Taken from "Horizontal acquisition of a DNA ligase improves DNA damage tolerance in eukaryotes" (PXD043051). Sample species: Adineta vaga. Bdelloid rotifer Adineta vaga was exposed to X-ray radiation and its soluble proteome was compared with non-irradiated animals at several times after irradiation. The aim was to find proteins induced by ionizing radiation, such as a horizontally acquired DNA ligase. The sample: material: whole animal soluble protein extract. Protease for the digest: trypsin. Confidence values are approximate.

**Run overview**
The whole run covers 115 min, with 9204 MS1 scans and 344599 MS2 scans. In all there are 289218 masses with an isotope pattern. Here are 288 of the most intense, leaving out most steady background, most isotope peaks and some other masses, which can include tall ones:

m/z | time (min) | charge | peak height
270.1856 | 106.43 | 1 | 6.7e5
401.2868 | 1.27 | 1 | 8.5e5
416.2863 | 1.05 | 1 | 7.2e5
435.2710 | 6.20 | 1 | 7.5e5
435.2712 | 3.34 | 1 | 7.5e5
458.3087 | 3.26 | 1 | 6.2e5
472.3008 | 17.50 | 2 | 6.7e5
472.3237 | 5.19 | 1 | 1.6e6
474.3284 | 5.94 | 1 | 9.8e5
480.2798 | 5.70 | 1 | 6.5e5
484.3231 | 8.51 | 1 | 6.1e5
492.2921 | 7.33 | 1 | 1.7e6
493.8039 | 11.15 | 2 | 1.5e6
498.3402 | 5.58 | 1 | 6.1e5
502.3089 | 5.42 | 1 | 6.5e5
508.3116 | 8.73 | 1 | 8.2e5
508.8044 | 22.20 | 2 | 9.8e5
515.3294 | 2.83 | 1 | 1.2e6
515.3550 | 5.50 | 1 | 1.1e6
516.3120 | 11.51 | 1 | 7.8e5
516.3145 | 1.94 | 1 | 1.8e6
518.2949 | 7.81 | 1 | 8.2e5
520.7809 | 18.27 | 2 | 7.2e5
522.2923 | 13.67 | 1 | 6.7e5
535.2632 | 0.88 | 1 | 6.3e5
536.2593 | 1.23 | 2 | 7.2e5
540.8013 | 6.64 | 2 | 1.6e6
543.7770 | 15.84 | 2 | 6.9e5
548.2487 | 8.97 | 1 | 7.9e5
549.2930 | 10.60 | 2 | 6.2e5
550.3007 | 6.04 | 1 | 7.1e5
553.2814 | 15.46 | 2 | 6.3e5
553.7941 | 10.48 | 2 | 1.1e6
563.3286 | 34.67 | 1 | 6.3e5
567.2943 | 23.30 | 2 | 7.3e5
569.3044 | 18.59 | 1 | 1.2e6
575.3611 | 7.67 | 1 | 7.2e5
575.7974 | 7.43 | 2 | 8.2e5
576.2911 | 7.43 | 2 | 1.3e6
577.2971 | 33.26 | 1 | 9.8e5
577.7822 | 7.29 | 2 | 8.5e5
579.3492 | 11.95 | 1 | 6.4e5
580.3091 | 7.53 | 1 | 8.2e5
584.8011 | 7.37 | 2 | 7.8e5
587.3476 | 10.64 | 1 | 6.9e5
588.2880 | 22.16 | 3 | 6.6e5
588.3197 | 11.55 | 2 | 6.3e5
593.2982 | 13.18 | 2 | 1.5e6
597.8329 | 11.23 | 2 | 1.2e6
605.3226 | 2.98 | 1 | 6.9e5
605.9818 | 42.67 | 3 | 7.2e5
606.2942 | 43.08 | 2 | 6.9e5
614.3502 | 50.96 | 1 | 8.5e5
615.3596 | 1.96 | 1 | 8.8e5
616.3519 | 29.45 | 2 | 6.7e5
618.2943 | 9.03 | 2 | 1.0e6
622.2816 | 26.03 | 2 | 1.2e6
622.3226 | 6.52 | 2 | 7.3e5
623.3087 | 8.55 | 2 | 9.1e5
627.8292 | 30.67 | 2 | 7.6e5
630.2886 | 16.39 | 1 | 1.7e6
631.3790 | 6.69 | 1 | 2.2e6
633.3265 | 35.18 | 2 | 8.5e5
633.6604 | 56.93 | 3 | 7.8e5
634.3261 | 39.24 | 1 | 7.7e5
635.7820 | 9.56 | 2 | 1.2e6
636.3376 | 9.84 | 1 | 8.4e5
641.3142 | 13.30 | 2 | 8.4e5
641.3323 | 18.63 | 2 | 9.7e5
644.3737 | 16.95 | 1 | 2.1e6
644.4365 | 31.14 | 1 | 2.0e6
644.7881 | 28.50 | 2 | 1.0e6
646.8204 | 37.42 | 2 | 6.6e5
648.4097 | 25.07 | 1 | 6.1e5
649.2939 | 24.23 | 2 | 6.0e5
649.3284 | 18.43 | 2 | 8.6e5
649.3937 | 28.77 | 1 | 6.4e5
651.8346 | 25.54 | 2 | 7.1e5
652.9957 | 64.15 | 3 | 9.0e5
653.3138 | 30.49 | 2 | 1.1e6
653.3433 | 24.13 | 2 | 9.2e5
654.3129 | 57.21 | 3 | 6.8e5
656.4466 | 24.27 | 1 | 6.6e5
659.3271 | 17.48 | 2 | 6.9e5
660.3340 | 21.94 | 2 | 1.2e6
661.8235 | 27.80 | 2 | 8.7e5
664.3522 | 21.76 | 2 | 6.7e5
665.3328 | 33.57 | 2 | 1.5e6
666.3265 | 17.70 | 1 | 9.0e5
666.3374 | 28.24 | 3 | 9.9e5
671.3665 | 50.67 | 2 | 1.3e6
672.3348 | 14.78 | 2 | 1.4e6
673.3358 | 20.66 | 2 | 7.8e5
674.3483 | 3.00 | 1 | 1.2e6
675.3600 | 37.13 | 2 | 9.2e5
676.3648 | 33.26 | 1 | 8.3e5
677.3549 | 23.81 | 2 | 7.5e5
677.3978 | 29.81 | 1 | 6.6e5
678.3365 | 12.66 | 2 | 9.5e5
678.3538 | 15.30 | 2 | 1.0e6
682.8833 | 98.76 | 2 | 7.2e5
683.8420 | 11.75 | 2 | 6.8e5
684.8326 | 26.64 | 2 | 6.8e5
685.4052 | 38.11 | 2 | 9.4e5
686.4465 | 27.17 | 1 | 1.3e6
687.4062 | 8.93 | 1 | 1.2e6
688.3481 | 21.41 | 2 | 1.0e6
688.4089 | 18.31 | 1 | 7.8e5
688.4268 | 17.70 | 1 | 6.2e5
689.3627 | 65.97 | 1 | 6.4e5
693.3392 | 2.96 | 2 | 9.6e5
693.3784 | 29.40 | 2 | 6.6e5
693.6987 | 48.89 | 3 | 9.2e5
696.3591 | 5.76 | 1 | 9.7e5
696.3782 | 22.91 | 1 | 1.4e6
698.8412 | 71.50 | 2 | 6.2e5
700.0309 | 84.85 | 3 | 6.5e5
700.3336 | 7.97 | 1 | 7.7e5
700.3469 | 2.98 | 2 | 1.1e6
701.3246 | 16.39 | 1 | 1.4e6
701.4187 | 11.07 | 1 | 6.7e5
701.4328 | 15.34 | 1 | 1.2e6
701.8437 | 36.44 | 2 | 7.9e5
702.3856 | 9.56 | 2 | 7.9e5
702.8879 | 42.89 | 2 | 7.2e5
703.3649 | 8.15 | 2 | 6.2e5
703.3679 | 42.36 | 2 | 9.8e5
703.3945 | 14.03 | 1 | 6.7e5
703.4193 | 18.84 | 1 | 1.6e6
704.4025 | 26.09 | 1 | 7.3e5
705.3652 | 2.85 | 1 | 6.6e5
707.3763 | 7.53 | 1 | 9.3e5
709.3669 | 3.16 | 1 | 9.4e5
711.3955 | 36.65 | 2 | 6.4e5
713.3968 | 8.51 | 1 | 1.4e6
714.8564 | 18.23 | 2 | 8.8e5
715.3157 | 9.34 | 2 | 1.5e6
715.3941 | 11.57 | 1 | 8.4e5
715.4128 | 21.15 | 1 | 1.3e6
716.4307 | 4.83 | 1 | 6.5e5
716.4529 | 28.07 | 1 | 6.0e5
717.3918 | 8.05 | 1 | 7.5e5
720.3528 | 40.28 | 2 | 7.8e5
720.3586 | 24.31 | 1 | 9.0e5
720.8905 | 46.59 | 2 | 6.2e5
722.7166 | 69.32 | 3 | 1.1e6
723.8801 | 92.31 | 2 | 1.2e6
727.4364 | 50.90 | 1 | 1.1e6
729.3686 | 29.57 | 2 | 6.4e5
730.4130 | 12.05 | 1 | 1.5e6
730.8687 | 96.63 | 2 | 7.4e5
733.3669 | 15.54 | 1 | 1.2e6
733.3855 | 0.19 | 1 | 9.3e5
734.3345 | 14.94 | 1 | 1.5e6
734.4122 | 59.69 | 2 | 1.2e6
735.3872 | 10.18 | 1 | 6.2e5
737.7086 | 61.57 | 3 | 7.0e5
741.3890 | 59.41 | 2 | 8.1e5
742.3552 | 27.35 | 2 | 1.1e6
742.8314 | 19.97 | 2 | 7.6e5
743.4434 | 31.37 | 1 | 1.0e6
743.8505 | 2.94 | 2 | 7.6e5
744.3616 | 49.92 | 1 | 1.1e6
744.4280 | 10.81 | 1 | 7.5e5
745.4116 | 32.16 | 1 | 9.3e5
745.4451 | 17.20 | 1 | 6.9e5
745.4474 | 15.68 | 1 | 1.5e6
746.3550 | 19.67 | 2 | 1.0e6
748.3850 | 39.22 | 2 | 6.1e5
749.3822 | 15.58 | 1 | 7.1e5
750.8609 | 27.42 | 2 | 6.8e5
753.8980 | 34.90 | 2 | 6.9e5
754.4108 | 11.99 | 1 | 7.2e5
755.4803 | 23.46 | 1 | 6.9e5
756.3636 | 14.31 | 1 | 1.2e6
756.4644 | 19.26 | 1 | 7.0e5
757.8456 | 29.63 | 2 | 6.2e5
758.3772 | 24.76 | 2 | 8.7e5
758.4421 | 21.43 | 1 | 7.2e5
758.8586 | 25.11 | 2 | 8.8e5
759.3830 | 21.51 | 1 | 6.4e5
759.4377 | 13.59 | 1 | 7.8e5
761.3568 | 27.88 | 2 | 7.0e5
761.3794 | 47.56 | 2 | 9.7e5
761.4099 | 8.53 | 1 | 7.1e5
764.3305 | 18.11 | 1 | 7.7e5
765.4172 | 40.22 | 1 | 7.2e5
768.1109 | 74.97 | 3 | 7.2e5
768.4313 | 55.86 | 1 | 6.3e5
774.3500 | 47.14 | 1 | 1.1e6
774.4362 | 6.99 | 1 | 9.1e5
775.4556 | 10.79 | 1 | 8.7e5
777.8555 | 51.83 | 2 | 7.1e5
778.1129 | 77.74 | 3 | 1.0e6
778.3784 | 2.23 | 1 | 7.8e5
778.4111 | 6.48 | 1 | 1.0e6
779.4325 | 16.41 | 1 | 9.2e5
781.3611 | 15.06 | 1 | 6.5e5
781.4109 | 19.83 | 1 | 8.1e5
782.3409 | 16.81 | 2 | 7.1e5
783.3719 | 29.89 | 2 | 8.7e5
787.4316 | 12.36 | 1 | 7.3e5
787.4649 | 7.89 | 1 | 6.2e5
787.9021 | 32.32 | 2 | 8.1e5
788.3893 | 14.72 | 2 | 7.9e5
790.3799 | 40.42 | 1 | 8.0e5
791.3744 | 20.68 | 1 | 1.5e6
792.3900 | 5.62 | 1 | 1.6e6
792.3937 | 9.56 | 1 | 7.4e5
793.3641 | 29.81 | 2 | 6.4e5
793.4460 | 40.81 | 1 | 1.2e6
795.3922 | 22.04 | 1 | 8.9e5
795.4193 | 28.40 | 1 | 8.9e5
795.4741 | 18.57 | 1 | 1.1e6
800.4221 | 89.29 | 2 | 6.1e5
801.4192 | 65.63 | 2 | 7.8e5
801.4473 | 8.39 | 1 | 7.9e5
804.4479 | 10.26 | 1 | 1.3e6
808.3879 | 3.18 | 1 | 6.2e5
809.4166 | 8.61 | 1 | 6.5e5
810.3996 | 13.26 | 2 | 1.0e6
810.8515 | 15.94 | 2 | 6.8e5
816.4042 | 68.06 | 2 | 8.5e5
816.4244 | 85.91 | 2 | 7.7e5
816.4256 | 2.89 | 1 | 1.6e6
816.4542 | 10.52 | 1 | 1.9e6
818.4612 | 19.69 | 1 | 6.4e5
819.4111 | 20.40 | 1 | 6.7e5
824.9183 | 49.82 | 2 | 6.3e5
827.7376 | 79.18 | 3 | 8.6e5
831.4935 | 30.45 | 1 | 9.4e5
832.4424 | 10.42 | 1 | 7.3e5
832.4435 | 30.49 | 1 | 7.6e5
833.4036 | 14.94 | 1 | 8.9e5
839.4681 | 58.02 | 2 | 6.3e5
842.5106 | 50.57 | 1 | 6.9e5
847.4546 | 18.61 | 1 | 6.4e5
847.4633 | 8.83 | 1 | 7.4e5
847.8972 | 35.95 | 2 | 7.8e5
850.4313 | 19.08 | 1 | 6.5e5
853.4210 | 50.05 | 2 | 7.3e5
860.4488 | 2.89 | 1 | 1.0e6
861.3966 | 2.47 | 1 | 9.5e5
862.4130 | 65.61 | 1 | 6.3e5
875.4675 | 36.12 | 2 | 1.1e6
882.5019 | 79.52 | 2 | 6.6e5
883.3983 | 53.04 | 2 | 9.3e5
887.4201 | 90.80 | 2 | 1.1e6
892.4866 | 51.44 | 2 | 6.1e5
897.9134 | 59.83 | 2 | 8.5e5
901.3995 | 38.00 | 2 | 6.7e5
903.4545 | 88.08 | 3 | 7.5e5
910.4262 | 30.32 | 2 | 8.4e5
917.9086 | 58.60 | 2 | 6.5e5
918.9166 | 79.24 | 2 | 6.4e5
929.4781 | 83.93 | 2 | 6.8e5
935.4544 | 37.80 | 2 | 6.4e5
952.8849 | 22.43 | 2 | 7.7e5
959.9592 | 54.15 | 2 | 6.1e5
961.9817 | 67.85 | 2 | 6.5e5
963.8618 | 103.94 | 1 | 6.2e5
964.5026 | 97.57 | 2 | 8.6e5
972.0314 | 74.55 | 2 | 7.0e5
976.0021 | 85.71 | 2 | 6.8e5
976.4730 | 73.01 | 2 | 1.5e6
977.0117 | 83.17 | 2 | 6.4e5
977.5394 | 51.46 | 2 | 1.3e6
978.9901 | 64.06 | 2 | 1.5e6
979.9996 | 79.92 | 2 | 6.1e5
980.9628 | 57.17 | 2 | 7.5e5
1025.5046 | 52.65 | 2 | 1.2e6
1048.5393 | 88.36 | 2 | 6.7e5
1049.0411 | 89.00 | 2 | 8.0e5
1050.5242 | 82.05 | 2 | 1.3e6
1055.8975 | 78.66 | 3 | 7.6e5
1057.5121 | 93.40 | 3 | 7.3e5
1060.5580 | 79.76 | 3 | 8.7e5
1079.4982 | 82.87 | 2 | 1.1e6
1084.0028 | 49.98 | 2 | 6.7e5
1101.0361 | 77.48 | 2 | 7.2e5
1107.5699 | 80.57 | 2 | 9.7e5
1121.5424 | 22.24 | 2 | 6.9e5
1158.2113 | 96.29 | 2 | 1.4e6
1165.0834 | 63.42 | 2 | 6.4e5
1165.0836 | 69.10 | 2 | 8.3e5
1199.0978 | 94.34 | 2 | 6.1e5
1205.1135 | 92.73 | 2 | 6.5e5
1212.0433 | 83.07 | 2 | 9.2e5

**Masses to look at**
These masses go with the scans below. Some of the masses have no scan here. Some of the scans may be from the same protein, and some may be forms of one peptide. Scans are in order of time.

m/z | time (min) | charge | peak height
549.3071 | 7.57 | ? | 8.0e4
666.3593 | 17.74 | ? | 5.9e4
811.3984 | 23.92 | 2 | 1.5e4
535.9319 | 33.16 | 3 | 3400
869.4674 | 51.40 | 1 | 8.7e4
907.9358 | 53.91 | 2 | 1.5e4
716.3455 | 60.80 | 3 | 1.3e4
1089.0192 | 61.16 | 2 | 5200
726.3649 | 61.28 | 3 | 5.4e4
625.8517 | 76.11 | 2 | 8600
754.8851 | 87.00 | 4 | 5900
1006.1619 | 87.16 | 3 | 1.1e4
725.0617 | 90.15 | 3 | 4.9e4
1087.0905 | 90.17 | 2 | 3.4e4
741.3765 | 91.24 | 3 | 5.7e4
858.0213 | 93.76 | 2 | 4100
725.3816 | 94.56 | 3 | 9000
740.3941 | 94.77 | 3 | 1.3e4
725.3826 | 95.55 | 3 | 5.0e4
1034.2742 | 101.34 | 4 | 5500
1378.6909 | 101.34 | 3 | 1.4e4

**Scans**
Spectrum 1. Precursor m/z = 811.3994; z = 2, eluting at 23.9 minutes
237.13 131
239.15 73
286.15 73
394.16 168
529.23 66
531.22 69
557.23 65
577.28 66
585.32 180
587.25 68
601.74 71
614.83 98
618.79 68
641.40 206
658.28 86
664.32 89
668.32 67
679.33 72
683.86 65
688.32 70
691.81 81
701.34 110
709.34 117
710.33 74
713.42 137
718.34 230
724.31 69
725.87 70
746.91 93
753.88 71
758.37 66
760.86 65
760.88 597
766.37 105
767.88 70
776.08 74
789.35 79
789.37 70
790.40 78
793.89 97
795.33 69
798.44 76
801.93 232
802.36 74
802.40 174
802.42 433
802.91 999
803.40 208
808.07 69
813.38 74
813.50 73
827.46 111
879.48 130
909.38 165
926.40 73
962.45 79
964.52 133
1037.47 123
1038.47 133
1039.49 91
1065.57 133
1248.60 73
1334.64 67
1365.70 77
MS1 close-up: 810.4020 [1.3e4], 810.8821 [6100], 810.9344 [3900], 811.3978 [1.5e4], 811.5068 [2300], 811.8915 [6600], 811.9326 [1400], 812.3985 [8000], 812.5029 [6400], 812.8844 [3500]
Fragment assignments:
585.32 → y6
713.42 → y7
827.46 → y8
964.52 → y9
1065.57 → y10
614.83 → y11(2+)
679.33 → y12(2+)
760.88 → y13(2+)
394.16 → b3
557.23 → b4
658.28 → b5
795.33 → b6
909.38 → b7
1037.47 → b8
1334.64 → b11
718.34 → b12(2+)
709.34 → b12-H2O(2+)
758.37 → b13-NH3(2+)
237.13 → a2
529.23 → a4
802.40 → prec-H2O(2+)
531.22 → internal-EYTH
1038.47 → b8 M+1
Possible peptides:
- TYEYTHNKPISTPA: confident, 99%

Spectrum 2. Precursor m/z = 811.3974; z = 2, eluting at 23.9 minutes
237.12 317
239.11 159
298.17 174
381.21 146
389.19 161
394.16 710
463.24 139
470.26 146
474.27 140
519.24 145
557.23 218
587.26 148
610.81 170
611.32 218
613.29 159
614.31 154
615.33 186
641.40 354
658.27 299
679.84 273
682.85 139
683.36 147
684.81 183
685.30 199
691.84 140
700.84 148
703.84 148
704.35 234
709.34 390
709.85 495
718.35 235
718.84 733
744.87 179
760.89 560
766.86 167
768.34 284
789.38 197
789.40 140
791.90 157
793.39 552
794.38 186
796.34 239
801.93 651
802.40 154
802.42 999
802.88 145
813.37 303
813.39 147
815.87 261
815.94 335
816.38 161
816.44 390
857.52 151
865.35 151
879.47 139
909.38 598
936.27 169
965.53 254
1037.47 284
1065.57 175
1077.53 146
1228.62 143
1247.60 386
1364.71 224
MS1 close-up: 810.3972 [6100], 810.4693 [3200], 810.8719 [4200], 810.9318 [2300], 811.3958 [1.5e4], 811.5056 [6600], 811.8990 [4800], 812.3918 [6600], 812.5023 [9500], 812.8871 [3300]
Same precursor as scan 1 and at about the same time. The peaks in common include scan 1's b3, b4, b5, b7, b8, b12(2+) and y10.
Fragment assignments:
1065.57 → y10
1228.62 → y11
394.16 → b3
557.23 → b4
658.27 → b5
909.38 → b7
1037.47 → b8
519.24 → b8(2+)
1247.60 → b10
718.35 → b12(2+)
766.86 → b13(2+)
470.26 → y5-H2O
709.34 → b12-H2O(2+)
237.12 → a2
802.40 → prec-H2O(2+)
802.88 → prec-NH3(2+)
298.17 → internal-PIS
Possible peptides:
- TYEYTHNKPISTPA: confident, 99%

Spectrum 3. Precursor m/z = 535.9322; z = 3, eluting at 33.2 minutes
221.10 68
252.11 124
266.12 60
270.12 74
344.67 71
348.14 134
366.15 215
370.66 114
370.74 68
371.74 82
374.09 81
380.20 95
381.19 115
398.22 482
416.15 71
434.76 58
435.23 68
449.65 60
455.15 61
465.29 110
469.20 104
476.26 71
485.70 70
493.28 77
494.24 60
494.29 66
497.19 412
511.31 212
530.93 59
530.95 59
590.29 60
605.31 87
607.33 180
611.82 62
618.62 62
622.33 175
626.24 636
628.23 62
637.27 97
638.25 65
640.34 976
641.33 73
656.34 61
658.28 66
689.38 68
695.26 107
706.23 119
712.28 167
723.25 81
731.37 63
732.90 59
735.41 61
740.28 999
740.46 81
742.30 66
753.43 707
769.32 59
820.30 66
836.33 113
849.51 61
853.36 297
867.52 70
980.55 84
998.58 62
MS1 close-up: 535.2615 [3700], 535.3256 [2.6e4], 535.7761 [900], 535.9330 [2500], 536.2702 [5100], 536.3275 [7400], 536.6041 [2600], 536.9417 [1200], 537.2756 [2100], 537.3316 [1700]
Fragment assignments:
398.22 → y3
511.31 → y4
640.34 → y5
753.43 → y6
980.55 → y8
252.11 → b2
366.15 → b3
497.19 → b4
626.24 → b5
740.28 → b6
853.36 → b7
381.19 → y3-NH3
622.33 → y5-H2O
735.41 → y6-H2O
611.82 → y10-H2O(2+)
348.14 → b3-H2O
723.25 → b6-NH3
836.33 → b7-NH3
469.20 → a4
712.28 → a6
380.20 → internal-ELH
493.28 → internal-LELH
494.24 → internal-ELHN
Possible peptides:
- HNNMENLLELHNK: confident, 99%

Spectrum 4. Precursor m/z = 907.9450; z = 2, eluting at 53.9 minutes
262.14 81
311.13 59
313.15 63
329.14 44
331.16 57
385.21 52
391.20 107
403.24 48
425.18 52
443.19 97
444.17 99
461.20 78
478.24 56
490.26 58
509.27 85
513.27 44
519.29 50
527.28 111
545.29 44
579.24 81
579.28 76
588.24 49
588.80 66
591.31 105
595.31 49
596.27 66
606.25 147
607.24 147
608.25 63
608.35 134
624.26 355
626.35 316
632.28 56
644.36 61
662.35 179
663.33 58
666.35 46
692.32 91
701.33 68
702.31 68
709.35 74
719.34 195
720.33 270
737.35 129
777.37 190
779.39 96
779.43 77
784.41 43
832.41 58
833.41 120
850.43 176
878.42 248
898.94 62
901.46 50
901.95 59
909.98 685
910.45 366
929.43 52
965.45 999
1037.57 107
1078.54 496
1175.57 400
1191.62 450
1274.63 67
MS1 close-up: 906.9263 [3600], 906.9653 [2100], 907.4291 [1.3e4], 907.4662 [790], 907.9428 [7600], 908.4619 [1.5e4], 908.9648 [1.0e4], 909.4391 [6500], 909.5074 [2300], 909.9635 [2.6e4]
Fragment assignments:
490.26 → y4
591.31 → y5
662.35 → y6
777.37 → y7
878.42 → y8
965.45 → y9
1078.54 → y10
1191.62 → y11
461.20 → b5
624.26 → b6
737.35 → b7
850.43 → b8
329.14 → b4-H2O
443.19 → b5-H2O
444.17 → b5-NH3
606.25 → b6-H2O
607.24 → b6-NH3
719.34 → b7-H2O
720.33 → b7-NH3
833.41 → b8-NH3
596.27 → a6
898.94 → prec-H2O(2+)
391.20 → internal-NYL
Possible peptides:
- SATSNYLISTDATDLSR: confident, 99%

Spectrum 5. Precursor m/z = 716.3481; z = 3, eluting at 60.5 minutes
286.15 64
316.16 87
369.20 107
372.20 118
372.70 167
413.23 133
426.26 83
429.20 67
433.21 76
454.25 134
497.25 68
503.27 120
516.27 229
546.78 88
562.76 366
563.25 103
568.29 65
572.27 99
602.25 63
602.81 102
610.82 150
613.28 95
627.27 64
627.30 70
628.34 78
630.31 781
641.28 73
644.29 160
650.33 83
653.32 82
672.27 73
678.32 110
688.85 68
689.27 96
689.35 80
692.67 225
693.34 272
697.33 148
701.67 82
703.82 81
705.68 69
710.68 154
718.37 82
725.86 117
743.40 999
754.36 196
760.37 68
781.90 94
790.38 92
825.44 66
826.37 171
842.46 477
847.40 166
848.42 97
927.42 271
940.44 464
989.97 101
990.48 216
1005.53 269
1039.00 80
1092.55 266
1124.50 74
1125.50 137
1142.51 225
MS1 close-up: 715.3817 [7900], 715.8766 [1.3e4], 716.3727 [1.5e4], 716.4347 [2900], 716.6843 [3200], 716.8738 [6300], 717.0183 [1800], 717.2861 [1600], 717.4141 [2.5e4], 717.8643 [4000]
Fragment assignments:
369.20 → y3
516.27 → y4
630.31 → y5
743.40 → y6
372.20 → y6(2+)
842.46 → y7
1005.53 → y8
503.27 → y8(2+)
1092.55 → y9
546.78 → y9(2+)
610.82 → y10(2+)
725.86 → y12(2+)
790.38 → y13(2+)
847.40 → y14(2+)
940.44 → y15(2+)
627.30 → y15(3+)
989.97 → y16(2+)
692.67 → y17(3+)
454.25 → b4
568.29 → b5
697.33 → b6
826.37 → b7
927.42 → b8
1142.51 → b10
613.28 → y5-NH3
825.44 → y7-NH3
1124.50 → b10-H2O
1125.50 → b10-NH3
710.68 → prec-NH3(3+)
286.15 → internal-VW
497.25 → internal-PVWN
990.48 → y16(2+) M+1
Possible peptides:
- APVWNEETQSYVLNFHGR: confident, 99%

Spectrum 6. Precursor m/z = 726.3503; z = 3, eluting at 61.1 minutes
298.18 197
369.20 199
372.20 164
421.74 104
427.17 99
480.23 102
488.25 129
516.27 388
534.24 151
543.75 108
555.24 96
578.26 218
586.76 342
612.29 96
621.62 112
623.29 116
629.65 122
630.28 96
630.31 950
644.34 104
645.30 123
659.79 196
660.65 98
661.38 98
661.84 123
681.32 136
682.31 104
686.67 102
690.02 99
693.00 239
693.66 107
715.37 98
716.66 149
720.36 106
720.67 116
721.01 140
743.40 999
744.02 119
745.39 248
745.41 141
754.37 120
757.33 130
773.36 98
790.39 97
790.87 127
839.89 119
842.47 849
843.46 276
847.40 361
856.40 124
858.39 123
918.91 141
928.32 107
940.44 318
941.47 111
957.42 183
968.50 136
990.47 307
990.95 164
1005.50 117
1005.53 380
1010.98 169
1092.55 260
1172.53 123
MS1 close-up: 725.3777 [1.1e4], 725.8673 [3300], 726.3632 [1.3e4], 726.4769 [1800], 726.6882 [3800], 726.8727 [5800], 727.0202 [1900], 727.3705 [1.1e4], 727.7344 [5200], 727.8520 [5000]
Fragment assignments:
369.20 → y3
516.27 → y4
630.31 → y5
743.40 → y6
372.20 → y6(2+)
842.47 → y7
421.74 → y7(2+)
1005.53 → y8
1092.55 → y9
847.40 → y14(2+)
940.44 → y15(2+)
298.18 → b3
957.42 → b8
1172.53 → b10
720.67 → prec-NH3(3+)
Possible peptides:
- TPVWNEETQSYVLNFHGR: confident, 99%

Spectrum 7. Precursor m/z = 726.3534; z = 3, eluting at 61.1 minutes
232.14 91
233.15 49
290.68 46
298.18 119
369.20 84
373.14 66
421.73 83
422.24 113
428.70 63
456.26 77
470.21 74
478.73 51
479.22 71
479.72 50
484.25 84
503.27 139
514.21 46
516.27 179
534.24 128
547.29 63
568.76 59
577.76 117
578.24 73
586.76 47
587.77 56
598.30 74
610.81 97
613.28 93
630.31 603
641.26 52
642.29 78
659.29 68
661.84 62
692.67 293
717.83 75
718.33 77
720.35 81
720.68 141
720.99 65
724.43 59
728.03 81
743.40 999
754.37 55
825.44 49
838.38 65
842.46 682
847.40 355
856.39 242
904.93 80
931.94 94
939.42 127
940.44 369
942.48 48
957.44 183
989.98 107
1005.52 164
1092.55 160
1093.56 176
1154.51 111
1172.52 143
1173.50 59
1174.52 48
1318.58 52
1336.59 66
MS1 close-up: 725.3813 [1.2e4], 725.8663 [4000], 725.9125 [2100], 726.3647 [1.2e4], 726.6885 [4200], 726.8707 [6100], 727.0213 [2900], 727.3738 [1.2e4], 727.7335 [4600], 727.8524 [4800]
Same precursor as scan 6 and at about the same time. Recurring here: that scan's y5, y6, y7, y7(2+), y8, y9, y14(2+) and y15(2+).
Fragment assignments:
232.14 → y2
369.20 → y3
516.27 → y4
630.31 → y5
743.40 → y6
842.46 → y7
421.73 → y7(2+)
1005.52 → y8
503.27 → y8(2+)
1092.55 → y9
610.81 → y10(2+)
847.40 → y14(2+)
940.44 → y15(2+)
989.98 → y16(2+)
692.67 → y17(3+)
298.18 → b3
484.25 → b4
598.30 → b5
856.39 → b7
957.44 → b8
1172.52 → b10
613.28 → y5-NH3
825.44 → y7-NH3
931.94 → y15-NH3(2+)
838.38 → b7-H2O
939.42 → b8-H2O
1154.51 → b10-H2O
1318.58 → b11-NH3
456.26 → a4
720.35 → prec-H2O(3+)
720.68 → prec-NH3(3+)
1093.56 → y9 M+1
Possible peptides:
- TPVWNEETQSYVLNFHGR: fairly confident, 95%

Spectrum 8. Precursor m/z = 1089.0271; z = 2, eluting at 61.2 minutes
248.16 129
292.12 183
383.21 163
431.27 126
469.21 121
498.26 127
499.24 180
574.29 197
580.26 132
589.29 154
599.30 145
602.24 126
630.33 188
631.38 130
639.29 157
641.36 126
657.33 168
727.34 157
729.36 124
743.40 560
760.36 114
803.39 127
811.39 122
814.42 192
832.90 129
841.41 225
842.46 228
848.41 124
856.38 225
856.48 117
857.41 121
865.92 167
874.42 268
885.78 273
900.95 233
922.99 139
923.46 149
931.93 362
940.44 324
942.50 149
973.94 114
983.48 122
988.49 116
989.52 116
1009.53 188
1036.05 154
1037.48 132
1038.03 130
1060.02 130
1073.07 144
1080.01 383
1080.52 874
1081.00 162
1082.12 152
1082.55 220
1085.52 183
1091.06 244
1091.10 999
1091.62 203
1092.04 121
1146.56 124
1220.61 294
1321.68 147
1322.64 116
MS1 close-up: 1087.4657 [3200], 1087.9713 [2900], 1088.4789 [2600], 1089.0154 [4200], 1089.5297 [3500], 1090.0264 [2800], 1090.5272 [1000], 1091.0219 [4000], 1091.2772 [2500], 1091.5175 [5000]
The same neutral mass as scan 7, in a different charge state and at about the same time. Shared peaks include that scan's b7, y6, y7 and y15(2+).
Fragment assignments:
743.40 → y6
842.46 → y7
1220.61 → y10
1321.68 → y11
940.44 → y15(2+)
727.34 → b6
856.38 → b7
498.26 → y4-H2O
499.24 → y4-NH3
988.49 → y8-NH3
931.93 → y15-NH3(2+)
1080.01 → prec-H2O(2+)
1080.52 → prec-NH3(2+)
383.21 → internal-PVW
Possible peptides:
- TPVWNEETQSYVLNFHGR: fairly confident, 90%

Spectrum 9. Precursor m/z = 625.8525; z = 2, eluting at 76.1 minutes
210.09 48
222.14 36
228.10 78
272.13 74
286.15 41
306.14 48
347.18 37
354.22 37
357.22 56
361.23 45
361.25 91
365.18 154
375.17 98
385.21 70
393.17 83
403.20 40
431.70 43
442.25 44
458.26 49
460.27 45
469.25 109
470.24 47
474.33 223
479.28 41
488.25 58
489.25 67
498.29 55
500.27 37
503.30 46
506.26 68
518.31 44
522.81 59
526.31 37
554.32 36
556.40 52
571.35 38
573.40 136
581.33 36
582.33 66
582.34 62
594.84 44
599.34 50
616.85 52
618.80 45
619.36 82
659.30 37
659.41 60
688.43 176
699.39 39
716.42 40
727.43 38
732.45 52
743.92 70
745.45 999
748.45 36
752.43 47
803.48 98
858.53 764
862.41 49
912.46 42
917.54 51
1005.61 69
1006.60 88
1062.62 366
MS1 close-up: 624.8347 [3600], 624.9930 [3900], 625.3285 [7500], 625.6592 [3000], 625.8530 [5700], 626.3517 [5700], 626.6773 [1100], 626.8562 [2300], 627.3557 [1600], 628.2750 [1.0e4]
Fragment assignments:
361.25 → y3
474.33 → y4
573.40 → y5
688.43 → y6
745.45 → y7
858.53 → y8
1005.61 → y9
503.30 → y9(2+)
1062.62 → y10
582.34 → y11(2+)
393.17 → b4
506.26 → b5
727.43 → y7-H2O
522.81 → y10-H2O(2+)
228.10 → b3-H2O
375.17 → b4-H2O
488.25 → b5-H2O
365.18 → a4
616.85 → prec-H2O(2+)
272.13 → internal-GDV
306.14 → internal-TGF
385.21 → internal-LGDV
Possible peptides:
- STGFLGDVLTLK: confident, 99%

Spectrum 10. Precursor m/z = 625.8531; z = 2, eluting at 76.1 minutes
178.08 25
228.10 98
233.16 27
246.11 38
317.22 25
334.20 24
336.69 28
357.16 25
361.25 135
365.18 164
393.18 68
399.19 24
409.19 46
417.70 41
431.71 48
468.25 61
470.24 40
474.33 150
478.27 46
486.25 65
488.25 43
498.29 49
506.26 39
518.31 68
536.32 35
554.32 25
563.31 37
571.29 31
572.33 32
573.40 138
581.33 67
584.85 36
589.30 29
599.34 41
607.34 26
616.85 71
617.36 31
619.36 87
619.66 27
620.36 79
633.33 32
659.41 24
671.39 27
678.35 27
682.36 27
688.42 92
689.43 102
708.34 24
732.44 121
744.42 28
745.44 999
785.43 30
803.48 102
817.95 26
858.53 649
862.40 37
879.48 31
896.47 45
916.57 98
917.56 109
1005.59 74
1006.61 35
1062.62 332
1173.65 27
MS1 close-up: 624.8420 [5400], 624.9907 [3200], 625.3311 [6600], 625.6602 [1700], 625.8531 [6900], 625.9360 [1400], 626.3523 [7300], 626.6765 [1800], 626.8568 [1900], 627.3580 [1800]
Same precursor as scan 9 and at about the same time. The peaks in common include that scan's y3, y4, y5, y6, y7, y8, y9 and y10.
Fragment assignments:
361.25 → y3
474.33 → y4
573.40 → y5
688.42 → y6
745.44 → y7
858.53 → y8
1005.59 → y9
1062.62 → y10
246.11 → b3
393.18 → b4
506.26 → b5
228.10 → b3-H2O
488.25 → b5-H2O
365.18 → a4
478.27 → a5
616.85 → prec-H2O(2+)
Possible peptides:
- STGFLGDVLTLK: confident, 99%

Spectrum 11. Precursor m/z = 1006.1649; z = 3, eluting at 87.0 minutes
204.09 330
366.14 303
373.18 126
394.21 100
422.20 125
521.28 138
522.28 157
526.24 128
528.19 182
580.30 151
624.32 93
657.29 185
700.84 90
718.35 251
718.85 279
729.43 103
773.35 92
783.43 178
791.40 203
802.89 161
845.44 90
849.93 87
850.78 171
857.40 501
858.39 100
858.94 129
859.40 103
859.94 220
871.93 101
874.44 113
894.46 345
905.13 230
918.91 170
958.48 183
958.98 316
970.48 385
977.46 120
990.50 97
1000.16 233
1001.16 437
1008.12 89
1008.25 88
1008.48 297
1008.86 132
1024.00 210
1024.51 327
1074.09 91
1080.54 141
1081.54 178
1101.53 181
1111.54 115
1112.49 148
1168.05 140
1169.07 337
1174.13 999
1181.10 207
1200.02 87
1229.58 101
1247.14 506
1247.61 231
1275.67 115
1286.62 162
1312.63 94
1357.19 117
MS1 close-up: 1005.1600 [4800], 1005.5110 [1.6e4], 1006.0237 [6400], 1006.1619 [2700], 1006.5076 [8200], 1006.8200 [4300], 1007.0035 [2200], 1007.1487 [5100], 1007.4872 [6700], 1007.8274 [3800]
Fragment assignments:
526.24 → y4
657.29 → y5
857.40 → y7
970.48 → y8
1101.53 → y9
1229.58 → y10
791.40 → y14(2+)
990.50 → y18(2+)
1247.61 → b10
624.32 → b10(2+)
718.35 → b12(2+)
858.94 → b15(2+)
894.46 → b16(2+)
958.48 → b17(2+)
1024.00 → b18(2+)
1080.54 → b19(2+)
849.93 → b15-H2O(2+)
1000.16 → prec-H2O(3+)
718.85 → b12(2+) M+1
958.98 → b17(2+) M+1
Possible peptides:
- TYEYTHNKPISTPALAQMISIMMYGR: fairly confident, 90%

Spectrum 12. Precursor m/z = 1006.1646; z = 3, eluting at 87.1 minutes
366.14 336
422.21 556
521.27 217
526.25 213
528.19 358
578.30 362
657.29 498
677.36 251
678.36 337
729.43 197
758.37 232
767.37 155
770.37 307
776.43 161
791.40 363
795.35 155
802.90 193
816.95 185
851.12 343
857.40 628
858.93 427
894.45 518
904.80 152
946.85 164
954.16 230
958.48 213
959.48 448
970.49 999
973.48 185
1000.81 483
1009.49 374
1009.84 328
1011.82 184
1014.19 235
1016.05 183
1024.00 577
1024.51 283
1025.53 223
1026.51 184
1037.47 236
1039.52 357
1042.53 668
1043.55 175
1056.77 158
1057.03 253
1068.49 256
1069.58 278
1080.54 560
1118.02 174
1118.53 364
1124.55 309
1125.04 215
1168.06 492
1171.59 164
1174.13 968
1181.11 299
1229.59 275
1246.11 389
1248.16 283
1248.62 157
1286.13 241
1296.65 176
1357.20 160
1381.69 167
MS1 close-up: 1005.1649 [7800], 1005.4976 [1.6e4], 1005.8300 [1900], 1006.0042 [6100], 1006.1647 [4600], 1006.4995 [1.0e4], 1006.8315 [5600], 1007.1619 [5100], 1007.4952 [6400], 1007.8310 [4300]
Same precursor as scan 11 and at about the same time. The peaks in common include scan 11's b18(2+), b19(2+), y4, y5, y7, y8, y10 and y14(2+).
Fragment assignments:
526.25 → y4
657.29 → y5
770.37 → y6
857.40 → y7
970.49 → y8
1229.59 → y10
791.40 → y14(2+)
1037.47 → b8
858.93 → b15(2+)
894.45 → b16(2+)
958.48 → b17(2+)
1024.00 → b18(2+)
1080.54 → b19(2+)
1246.11 → b22(2+)
758.37 → b13-NH3(2+)
1171.59 → b21-H2O(2+)
Possible peptides:
- TYEYTHNKPISTPALAQMISIMMYGR: fairly confident, 90%

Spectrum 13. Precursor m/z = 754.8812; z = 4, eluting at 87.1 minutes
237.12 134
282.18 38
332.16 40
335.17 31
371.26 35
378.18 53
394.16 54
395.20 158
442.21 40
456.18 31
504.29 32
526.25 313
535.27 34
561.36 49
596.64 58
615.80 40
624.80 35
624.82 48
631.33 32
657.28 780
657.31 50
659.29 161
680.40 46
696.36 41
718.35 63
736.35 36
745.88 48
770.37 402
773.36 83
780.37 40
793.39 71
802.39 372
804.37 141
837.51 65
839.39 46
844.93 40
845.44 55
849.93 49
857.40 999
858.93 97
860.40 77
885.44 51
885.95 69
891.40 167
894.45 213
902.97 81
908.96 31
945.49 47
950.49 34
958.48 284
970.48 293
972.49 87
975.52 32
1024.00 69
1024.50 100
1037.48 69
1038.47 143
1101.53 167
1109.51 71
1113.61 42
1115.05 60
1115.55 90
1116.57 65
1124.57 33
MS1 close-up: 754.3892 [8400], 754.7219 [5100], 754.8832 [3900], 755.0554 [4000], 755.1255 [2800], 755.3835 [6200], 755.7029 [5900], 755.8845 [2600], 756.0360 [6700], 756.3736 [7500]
The same neutral mass as scan 11, at another charge and at about the same time. Recurring here: that scan's b16(2+), b17(2+), b18(2+), y4, y5, y7, y8 and y9.
Fragment assignments:
395.20 → y3
526.25 → y4
657.28 → y5
770.37 → y6
857.40 → y7
970.48 → y8
1101.53 → y9
885.44 → y16(2+)
972.49 → y25(3+)
394.16 → b3
1037.48 → b8
718.35 → b12(2+)
802.39 → b14(2+)
535.27 → b14(3+)
858.93 → b15(2+)
894.45 → b16(2+)
596.64 → b16(3+)
958.48 → b17(2+)
1024.00 → b18(2+)
378.18 → y3-NH3
839.39 → y7-H2O
615.80 → b10-NH3(2+)
793.39 → b14-H2O(2+)
849.93 → b15-H2O(2+)
885.95 → b16-NH3(2+)
1115.05 → b20-H2O(2+)
1115.55 → b20-NH3(2+)
237.12 → a2
282.18 → internal-PAL
332.16 → internal-MIS
456.18 → internal-YEY
1024.50 → b18(2+) M+1
Possible peptides:
- TYEYTHNKPISTPALAQMISIMMYGR: confident, 99%
Probably mixed in: LTALAFSFFDGYR, 2+, precursor 754.38. Ions: y6 804.37, y7 891.40, y8 1038.47, y9 1109.51

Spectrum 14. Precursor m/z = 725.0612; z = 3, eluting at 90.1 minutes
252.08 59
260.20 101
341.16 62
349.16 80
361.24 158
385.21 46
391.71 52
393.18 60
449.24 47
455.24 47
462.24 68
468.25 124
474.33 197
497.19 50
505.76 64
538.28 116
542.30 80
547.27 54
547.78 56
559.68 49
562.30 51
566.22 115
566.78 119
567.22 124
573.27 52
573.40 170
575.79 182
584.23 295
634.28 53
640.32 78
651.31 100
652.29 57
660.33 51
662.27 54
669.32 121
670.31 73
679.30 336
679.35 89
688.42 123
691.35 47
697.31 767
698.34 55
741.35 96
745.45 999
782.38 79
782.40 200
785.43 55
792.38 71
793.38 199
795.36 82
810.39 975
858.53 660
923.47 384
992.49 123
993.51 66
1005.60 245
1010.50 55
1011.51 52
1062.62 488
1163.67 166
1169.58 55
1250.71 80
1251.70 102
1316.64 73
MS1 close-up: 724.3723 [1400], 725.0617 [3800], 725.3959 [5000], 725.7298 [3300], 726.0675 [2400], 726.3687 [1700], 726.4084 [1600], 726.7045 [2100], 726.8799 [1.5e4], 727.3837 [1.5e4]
Compared with scan 10, this peptide measures about 922.47 Da heavier. Recurring here: scan 10's y3, y4, y5, y6, y7, y8, y9 and y10.
Fragment assignments:
260.20 → y2
361.24 → y3
474.33 → y4
573.40 → y5
688.42 → y6
745.45 → y7
858.53 → y8
1005.60 → y9
1062.62 → y10
1163.67 → y11
1250.71 → y12
497.19 → b4
584.23 → b5
697.31 → b6
349.16 → b6(2+)
810.39 → b7
923.47 → b8
462.24 → b8(2+)
1010.50 → b9
505.76 → b9(2+)
566.22 → b5-H2O
679.30 → b6-H2O
792.38 → b7-H2O
793.38 → b7-NH3
992.49 → b9-H2O
547.27 → b10-H2O(2+)
575.79 → b11-H2O(2+)
669.32 → a6
782.40 → a7
385.21 → internal-LGDV
393.18 → internal-STGF
1251.70 → y12 M+1
Possible peptides:
- MHNNSLLLSTGFLGDVLTLK: confident, 99%

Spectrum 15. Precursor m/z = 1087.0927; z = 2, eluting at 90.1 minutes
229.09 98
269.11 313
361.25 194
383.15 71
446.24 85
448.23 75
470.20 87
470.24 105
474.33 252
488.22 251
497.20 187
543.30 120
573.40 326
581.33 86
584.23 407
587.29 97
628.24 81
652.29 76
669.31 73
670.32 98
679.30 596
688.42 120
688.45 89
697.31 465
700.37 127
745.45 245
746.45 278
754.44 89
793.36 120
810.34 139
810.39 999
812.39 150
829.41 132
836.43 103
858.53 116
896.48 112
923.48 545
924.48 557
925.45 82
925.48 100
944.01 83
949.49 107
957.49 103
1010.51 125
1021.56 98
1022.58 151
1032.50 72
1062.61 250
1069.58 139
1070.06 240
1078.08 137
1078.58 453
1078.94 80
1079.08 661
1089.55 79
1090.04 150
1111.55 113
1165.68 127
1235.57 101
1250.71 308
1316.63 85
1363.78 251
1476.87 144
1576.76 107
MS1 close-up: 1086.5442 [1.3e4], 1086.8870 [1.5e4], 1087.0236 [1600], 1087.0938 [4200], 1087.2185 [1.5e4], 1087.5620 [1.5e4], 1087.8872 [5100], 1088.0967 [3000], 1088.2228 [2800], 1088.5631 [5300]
Same neutral mass as scan 14, in a different charge state and at about the same time. Recurring here: that scan's y3, y4, y5, y6, y7, y8, y10 and y12.
Fragment assignments:
361.25 → y3
474.33 → y4
573.40 → y5
688.42 → y6
745.45 → y7
858.53 → y8
1062.61 → y10
1250.71 → y12
1363.78 → y13
1476.87 → y14
1021.56 → y19(2+)
269.11 → b2
383.15 → b3
497.20 → b4
584.23 → b5
697.31 → b6
810.39 → b7
923.48 → b8
1010.51 → b9
1111.55 → b10
957.49 → b18(2+)
679.30 → b6-H2O
793.36 → b7-NH3
669.31 → a6
1078.08 → prec-H2O(2+)
1078.58 → prec-NH3(2+)
229.09 → internal-NN
924.48 → b8 M+1
1079.08 → prec-NH3(2+) M+1
Possible peptides:
- MHNNSLLLSTGFLGDVLTLK: confident, 99%

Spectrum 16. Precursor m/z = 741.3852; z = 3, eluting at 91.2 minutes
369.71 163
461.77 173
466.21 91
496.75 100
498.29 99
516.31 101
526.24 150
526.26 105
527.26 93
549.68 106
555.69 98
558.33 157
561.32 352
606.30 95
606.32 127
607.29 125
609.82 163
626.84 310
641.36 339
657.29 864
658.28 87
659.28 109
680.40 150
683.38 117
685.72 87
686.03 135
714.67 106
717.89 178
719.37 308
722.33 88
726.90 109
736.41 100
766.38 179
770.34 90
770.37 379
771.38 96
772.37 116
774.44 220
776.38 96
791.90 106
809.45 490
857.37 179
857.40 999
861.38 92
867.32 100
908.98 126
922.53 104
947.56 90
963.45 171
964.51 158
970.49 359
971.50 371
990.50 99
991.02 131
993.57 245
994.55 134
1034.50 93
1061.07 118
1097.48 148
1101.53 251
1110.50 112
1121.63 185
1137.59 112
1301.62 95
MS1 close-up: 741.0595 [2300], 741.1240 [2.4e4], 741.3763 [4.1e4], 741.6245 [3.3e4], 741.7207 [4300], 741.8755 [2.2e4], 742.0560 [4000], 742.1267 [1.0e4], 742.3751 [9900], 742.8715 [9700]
Relative to scan 12, this peptide measures about 794.34 Da lighter. Shared peaks include scan 12's y4, y5, y6, y7 and y8. Moved by the same mass, divided by the ion's charge: scan 12's b15(2+) to 461.77 (b9(2+) here), b17(2+) to 561.32 (b11(2+) here), b18(2+) to 626.84 (b12(2+) here), b19(2+) to 683.38 (b13(2+) here).
Fragment assignments:
526.24 → y4
657.29 → y5
770.37 → y6
857.40 → y7
970.49 → y8
1101.53 → y9
990.50 → y18(2+)
641.36 → b6
369.71 → b7(2+)
809.45 → b8
922.53 → b9
461.77 → b9(2+)
993.57 → b10
1121.63 → b11
561.32 → b11(2+)
626.84 → b12(2+)
683.38 → b13(2+)
726.90 → b14(2+)
606.30 → y10-H2O(2+)
717.89 → b14-H2O(2+)
774.44 → b15-H2O(2+)
971.50 → y8 M+1
Possible peptides:
- NKPISTPALAQMISIMMYGR: confident, 99%

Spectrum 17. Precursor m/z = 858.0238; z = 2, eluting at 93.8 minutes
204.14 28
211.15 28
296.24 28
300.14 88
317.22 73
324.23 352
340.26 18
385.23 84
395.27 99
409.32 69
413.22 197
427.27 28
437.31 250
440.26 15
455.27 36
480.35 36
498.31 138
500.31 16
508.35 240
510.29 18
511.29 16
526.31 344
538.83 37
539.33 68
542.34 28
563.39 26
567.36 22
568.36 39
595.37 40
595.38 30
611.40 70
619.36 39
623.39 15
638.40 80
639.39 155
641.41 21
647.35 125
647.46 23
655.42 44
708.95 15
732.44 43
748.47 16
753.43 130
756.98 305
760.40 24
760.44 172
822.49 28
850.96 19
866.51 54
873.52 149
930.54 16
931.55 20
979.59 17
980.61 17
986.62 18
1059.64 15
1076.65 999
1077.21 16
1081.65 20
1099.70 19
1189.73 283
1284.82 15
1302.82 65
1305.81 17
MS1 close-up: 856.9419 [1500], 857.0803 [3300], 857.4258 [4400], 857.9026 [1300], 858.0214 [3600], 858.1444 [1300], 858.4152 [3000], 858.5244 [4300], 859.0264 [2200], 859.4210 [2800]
Fragment assignments:
204.14 → y2
317.22 → y3
567.36 → y5
638.40 → y6
753.43 → y7
866.51 → y8
979.59 → y9
1076.65 → y10
538.83 → y10(2+)
1189.73 → y11
595.37 → y11(2+)
1302.82 → y12
756.98 → y14(2+)
822.49 → y15(2+)
300.14 → b3
413.22 → b4
526.31 → b5
639.39 → b6
1284.82 → y12-H2O
748.47 → y14-NH3(2+)
1059.64 → b10-H2O
385.23 → a4
498.31 → a5
611.40 → a6
324.23 → internal-PLI
340.26 → internal-LIL
437.31 → internal-PLIL
455.27 → internal-MPLI
510.29 → internal-PILDA
647.35 → internal-PILDAH
Possible peptides:
- AMPLILPILDAHILGK: confident, 99%

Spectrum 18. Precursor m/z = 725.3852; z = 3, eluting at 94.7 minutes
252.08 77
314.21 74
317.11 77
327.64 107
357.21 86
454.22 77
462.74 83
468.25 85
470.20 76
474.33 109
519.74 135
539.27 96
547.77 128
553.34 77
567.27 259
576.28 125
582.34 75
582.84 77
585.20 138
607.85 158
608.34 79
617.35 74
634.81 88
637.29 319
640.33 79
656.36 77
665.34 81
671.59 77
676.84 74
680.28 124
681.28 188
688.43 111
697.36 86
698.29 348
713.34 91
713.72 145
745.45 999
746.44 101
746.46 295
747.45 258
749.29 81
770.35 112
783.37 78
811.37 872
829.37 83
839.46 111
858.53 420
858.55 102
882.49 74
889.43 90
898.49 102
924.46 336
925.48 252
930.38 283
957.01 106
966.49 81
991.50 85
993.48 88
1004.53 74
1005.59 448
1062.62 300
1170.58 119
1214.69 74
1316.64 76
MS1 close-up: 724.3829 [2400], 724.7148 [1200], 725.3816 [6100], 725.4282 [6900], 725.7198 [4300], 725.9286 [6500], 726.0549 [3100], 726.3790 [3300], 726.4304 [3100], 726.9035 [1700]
Fragment assignments:
474.33 → y4
688.43 → y6
745.45 → y7
858.53 → y8
1005.59 → y9
1062.62 → y10
582.34 → y11(2+)
585.20 → b5
698.29 → b6
811.37 → b7
924.46 → b8
462.74 → b8(2+)
1316.64 → b12
680.28 → b6-H2O
454.22 → b8-NH3(2+)
993.48 → b9-H2O
547.77 → b10-H2O(2+)
576.28 → b11-H2O(2+)
314.21 → internal-SLL
582.84 → y11(2+) M+1
Possible peptides:
- MHNN[+0.9840]SLLLSTGFLGDVLTLK: tentative, 50%
- MHN[+0.9840]NSLLLSTGFLGDVLTLK: tentative, 45%

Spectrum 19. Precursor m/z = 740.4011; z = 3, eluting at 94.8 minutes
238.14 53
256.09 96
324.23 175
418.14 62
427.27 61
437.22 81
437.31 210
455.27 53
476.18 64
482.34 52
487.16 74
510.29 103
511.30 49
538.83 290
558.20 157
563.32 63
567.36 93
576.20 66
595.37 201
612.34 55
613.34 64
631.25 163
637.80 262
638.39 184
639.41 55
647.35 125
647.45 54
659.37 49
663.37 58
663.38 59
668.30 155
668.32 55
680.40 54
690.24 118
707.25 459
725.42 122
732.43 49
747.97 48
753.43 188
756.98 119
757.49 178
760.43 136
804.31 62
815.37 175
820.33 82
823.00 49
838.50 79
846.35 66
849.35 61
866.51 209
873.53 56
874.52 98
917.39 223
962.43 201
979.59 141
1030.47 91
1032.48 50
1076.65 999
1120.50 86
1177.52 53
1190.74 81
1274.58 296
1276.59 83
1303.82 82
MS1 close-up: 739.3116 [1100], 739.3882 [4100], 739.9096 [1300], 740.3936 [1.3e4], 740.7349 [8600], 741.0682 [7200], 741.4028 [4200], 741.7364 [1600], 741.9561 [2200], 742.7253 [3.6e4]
Compared with scan 17, the neutral mass is about 504.15 Da heavier. Recurring here: that scan's y6, y7, y8, y9, y10, y10(2+), y11(2+) and y14(2+). Moved by the same mass: scan 17's b4 to 917.39 (b9 here), b5 to 1030.47 (b10 here).
Fragment assignments:
567.36 → y5
638.39 → y6
753.43 → y7
866.51 → y8
979.59 → y9
1076.65 → y10
538.83 → y10(2+)
595.37 → y11(2+)
756.98 → y14(2+)
663.38 → y19(3+)
418.14 → b4
576.20 → b6
707.25 → b7
804.31 → b8
917.39 → b9
1030.47 → b10
747.97 → y14-H2O(2+)
487.16 → b5-H2O
558.20 → b6-H2O
324.23 → internal-PLI
437.31 → internal-PLIL
455.27 → internal-MPLI
510.29 → internal-PILDA
647.35 → internal-PILDAH
647.45 → internal-PLILPI
757.49 → y14(2+) M+1
Possible peptides:
- AC[+57.0215]EGSAMPLILPILDAHILGK: confident, 99%

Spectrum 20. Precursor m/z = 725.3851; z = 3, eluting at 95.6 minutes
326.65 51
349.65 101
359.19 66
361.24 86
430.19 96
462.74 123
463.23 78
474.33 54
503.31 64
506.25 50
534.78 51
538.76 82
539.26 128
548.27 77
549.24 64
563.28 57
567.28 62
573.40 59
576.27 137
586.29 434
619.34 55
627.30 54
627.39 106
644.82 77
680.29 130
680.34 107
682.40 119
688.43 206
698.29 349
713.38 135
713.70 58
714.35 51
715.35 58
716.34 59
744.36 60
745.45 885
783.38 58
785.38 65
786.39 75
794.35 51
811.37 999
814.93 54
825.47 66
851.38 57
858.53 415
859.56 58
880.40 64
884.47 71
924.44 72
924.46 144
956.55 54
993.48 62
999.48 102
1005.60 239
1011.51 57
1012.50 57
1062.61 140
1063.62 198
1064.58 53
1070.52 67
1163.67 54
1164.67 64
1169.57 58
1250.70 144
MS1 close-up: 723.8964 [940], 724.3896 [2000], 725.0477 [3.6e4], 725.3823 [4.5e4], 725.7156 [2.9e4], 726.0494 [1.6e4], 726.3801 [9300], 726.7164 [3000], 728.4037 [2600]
Fragment assignments:
361.24 → y3
474.33 → y4
573.40 → y5
688.43 → y6
745.45 → y7
858.53 → y8
1005.60 → y9
503.31 → y9(2+)
1062.61 → y10
1163.67 → y11
1250.70 → y12
682.40 → y13(2+)
698.29 → b6
349.65 → b6(2+)
811.37 → b7
924.46 → b8
462.74 → b8(2+)
1011.51 → b9
506.25 → b9(2+)
1169.57 → b11
680.29 → b6-H2O
794.35 → b7-NH3
993.48 → b9-H2O
576.27 → b11-H2O(2+)
783.38 → a7
359.19 → internal-LSTG
1164.67 → y11 M+1
Possible peptides:
- MHNN[+0.9840]SLLLSTGFLGDVLTLK: tentative, 50%
- MHN[+0.9840]NSLLLSTGFLGDVLTLK: tentative, 45%

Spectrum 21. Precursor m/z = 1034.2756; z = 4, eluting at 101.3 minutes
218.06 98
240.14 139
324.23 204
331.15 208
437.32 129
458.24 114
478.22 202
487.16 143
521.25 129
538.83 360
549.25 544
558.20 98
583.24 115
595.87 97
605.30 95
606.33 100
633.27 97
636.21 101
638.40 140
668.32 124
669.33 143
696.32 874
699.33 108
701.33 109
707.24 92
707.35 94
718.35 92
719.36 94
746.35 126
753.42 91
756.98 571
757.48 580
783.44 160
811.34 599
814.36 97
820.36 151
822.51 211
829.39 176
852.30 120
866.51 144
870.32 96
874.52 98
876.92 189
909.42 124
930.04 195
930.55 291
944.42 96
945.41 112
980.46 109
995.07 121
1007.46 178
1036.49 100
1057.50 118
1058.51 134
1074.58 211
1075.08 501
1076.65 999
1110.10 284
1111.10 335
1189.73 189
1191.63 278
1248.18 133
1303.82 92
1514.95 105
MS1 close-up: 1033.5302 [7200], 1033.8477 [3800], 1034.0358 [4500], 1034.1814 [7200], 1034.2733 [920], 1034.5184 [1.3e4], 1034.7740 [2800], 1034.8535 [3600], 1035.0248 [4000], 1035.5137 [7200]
Fragment assignments:
638.40 → y6
753.42 → y7
866.51 → y8
1076.65 → y10
538.83 → y10(2+)
1189.73 → y11
756.98 → y14(2+)
822.51 → y15(2+)
930.04 → y18(2+)
1074.58 → y20(2+)
1110.10 → y21(2+)
1191.63 → y22(2+)
1248.18 → y23(2+)
331.15 → b3
478.22 → b4
549.25 → b5
696.32 → b6
811.34 → b7
1007.46 → b9
521.25 → a5
668.32 → a6
324.23 → internal-PLI
437.32 → internal-PLIL
757.48 → y14(2+) M+1
930.55 → y18(2+) M+1
1075.08 → y20(2+) M+1
Possible peptides:
- GC[+71.0371]VFAFDPVGSMTQQLYAC[+57.0215]EGSAMPLILPILDAHILGK: tentative, 40%

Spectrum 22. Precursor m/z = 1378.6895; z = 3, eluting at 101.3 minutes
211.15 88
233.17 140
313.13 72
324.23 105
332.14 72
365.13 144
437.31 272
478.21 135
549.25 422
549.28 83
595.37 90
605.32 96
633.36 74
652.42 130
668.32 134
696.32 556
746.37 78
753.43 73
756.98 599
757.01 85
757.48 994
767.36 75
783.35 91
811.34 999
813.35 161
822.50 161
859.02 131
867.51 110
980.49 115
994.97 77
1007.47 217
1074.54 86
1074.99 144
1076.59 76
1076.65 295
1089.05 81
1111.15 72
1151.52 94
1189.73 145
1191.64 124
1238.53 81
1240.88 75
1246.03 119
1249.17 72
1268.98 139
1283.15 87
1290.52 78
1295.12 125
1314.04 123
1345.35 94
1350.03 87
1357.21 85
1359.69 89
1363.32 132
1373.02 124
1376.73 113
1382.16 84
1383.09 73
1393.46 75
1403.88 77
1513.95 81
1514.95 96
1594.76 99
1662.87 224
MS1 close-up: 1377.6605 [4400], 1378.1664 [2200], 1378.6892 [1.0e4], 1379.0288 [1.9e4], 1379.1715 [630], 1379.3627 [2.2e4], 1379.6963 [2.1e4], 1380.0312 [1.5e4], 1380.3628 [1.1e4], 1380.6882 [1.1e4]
Fragment assignments:
753.43 → y7
1076.65 → y10
1189.73 → y11
595.37 → y11(2+)
756.98 → y14(2+)
822.50 → y15(2+)
1191.64 → y22(2+)
1359.69 → y37(3+)
478.21 → b4
549.25 → b5
696.32 → b6
811.34 → b7
1007.47 → b9
1151.52 → b11
313.13 → b3-H2O
668.32 → a6
783.35 → a7
1373.02 → prec-NH3(3+)
211.15 → internal-PL
324.23 → internal-PLI
757.48 → y14(2+) M+1
Possible peptides:
- GC[+71.0371]VFAFDPVGSMTQQLYAC[+57.0215]EGSAMPLILPILDAHILGK: doubtful, 35%

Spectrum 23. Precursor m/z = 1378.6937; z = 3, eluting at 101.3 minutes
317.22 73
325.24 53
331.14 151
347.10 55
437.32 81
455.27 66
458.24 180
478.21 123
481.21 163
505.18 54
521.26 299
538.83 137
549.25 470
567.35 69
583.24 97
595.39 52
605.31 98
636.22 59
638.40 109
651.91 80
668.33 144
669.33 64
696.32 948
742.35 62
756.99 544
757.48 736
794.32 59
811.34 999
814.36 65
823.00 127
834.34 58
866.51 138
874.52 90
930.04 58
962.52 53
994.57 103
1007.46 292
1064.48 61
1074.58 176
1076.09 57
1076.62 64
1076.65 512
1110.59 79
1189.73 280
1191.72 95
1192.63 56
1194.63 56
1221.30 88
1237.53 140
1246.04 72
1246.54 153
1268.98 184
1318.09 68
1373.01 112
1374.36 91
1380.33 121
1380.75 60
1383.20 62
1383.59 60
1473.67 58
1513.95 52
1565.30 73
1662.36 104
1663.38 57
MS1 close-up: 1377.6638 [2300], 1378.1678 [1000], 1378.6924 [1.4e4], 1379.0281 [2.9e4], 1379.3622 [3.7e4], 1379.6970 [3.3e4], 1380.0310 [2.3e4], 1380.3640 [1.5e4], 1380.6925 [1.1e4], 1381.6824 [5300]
Relative to scan 19, this peptide measures about 1914.88 Da heavier. Recurring here: scan 19's y5, y6, y8, y10, y10(2+) and y14(2+).
Fragment assignments:
317.22 → y3
567.35 → y5
638.40 → y6
866.51 → y8
1076.65 → y10
538.83 → y10(2+)
1189.73 → y11
651.91 → y12(2+)
756.99 → y14(2+)
930.04 → y18(2+)
994.57 → y19(2+)
1074.58 → y20(2+)
1662.36 → y31(2+)
331.14 → b3
478.21 → b4
549.25 → b5
696.32 → b6
811.34 → b7
1007.46 → b9
1064.48 → b10
1383.59 → b13
1373.01 → prec-NH3(3+)
347.10 → internal-C[+57.0215]EG
455.27 → internal-MPLI
481.21 → internal-FAFD
757.48 → y14(2+) M+1
Possible peptides:
- GC[+71.0371]VFAFDPVGSMTQQLYAC[+57.0215]EGSAMPLILPILDAHILGK: leaning, 70%

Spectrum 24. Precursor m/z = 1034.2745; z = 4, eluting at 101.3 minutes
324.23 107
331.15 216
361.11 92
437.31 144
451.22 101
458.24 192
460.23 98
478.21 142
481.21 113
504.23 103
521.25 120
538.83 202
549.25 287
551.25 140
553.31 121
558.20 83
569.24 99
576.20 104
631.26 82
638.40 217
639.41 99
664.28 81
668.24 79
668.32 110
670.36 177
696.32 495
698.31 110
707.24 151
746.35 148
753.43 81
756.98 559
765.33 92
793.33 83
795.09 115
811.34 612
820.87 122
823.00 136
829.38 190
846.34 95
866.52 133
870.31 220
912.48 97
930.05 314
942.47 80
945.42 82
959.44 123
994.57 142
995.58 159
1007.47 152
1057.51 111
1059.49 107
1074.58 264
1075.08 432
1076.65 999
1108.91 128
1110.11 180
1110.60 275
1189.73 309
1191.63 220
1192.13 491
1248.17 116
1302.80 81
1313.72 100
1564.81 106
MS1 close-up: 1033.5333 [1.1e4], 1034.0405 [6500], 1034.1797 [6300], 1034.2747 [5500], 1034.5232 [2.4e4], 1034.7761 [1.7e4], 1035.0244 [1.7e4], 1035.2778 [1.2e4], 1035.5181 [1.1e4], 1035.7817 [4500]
Against scan 19, the neutral mass is about 1914.89 Da heavier. Recurring here: scan 19's y6, y7, y8, y10, y10(2+) and y14(2+).
Fragment assignments:
638.40 → y6
753.43 → y7
866.52 → y8
1076.65 → y10
538.83 → y10(2+)
1189.73 → y11
1302.80 → y12
756.98 → y14(2+)
930.05 → y18(2+)
994.57 → y19(2+)
1074.58 → y20(2+)
1110.11 → y21(2+)
1191.63 → y22(2+)
1248.17 → y23(2+)
331.15 → b3
478.21 → b4
549.25 → b5
696.32 → b6
811.34 → b7
1007.47 → b9
793.33 → b7-H2O
521.25 → a5
668.32 → a6
324.23 → internal-PLI
437.31 → internal-PLIL
481.21 → internal-FAFD
1075.08 → y20(2+) M+1
1192.13 → y22(2+) M+1
Possible peptides:
- GC[+71.0371]VFAFDPVGSMTQQLYAC[+57.0215]EGSAMPLILPILDAHILGK: leaning, 70%

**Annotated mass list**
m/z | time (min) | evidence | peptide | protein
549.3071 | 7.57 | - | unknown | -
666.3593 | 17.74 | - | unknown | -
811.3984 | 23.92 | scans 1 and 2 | TYEYTHNKPISTPA | Mini-chromosome maintenance complex-binding protein (A0A814L8F2)
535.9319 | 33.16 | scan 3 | HNNMENLLELHNK | Tubby-like protein (A0A813QFP1)
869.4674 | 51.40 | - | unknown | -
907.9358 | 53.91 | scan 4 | SATSNYLISTDATDLSR | Tubby-like protein (A0A813QFP1)
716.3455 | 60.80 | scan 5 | APVWNEETQSYVLNFHGR | a variant or close relative of Tubby-like protein (A0A813QFP1)
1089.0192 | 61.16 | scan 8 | TPVWNEETQSYVLNFHGR | Tubby-like protein (A0A813QFP1)
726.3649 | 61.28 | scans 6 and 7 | TPVWNEETQSYVLNFHGR | Tubby-like protein (A0A813QFP1)
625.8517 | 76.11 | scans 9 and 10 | STGFLGDVLTLK | Mini-chromosome maintenance complex-binding protein (A0A814L8F2)
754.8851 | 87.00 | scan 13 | TYEYTHNKPISTPALAQMISIMMYGR | Mini-chromosome maintenance complex-binding protein (A0A814L8F2)
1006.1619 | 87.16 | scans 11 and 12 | TYEYTHNKPISTPALAQMISIMMYGR | Mini-chromosome maintenance complex-binding protein (A0A814L8F2)
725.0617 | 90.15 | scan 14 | MHNNSLLLSTGFLGDVLTLK | Mini-chromosome maintenance complex-binding protein (A0A814L8F2)
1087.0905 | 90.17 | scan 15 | MHNNSLLLSTGFLGDVLTLK | Mini-chromosome maintenance complex-binding protein (A0A814L8F2)
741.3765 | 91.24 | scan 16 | NKPISTPALAQMISIMMYGR | Mini-chromosome maintenance complex-binding protein (A0A814L8F2)
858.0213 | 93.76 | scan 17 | AMPLILPILDAHILGK | Mini-chromosome maintenance complex-binding protein (A0A814L8F2)
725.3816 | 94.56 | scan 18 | MHNN[+0.9840]SLLLSTGFLGDVLTLK (site uncertain) | Mini-chromosome maintenance complex-binding protein (A0A814L8F2)
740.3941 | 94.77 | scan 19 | AC[+57.0215]EGSAMPLILPILDAHILGK | Mini-chromosome maintenance complex-binding protein (A0A814L8F2)
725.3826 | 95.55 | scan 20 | MHNN[+0.9840]SLLLSTGFLGDVLTLK (site uncertain) | Mini-chromosome maintenance complex-binding protein (A0A814L8F2)
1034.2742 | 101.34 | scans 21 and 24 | GC[+71.0371]VFAFDPVGSMTQQLYAC[+57.0215]EGSAMPLILPILDAHILGK (uncertain) | Mini-chromosome maintenance complex-binding protein (A0A814L8F2), if the peptide is right
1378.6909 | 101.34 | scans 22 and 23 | GC[+71.0371]VFAFDPVGSMTQQLYAC[+57.0215]EGSAMPLILPILDAHILGK (uncertain) | Mini-chromosome maintenance complex-binding protein (A0A814L8F2), if the peptide is right

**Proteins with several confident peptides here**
- Scans 1, 2, 9, 10, 11, 12, 13, 14, 15, 16, 17, 18, 19 and 20: 7 peptides of Mini-chromosome maintenance complex-binding protein (EDS130_LOCUS17986, A0A814L8F2, Adineta ricciae). These scans cover residues 51-70, 79-104 and 141-161 of its 792 residues. Scans 21, 22, 23 and 24 may belong here too.
- Scans 3, 4, 5, 6, 7 and 8: 4 peptides of Tubby-like protein (XAT740_LOCUS1211, A0A813QFP1, Adineta ricciae) or of its close relatives.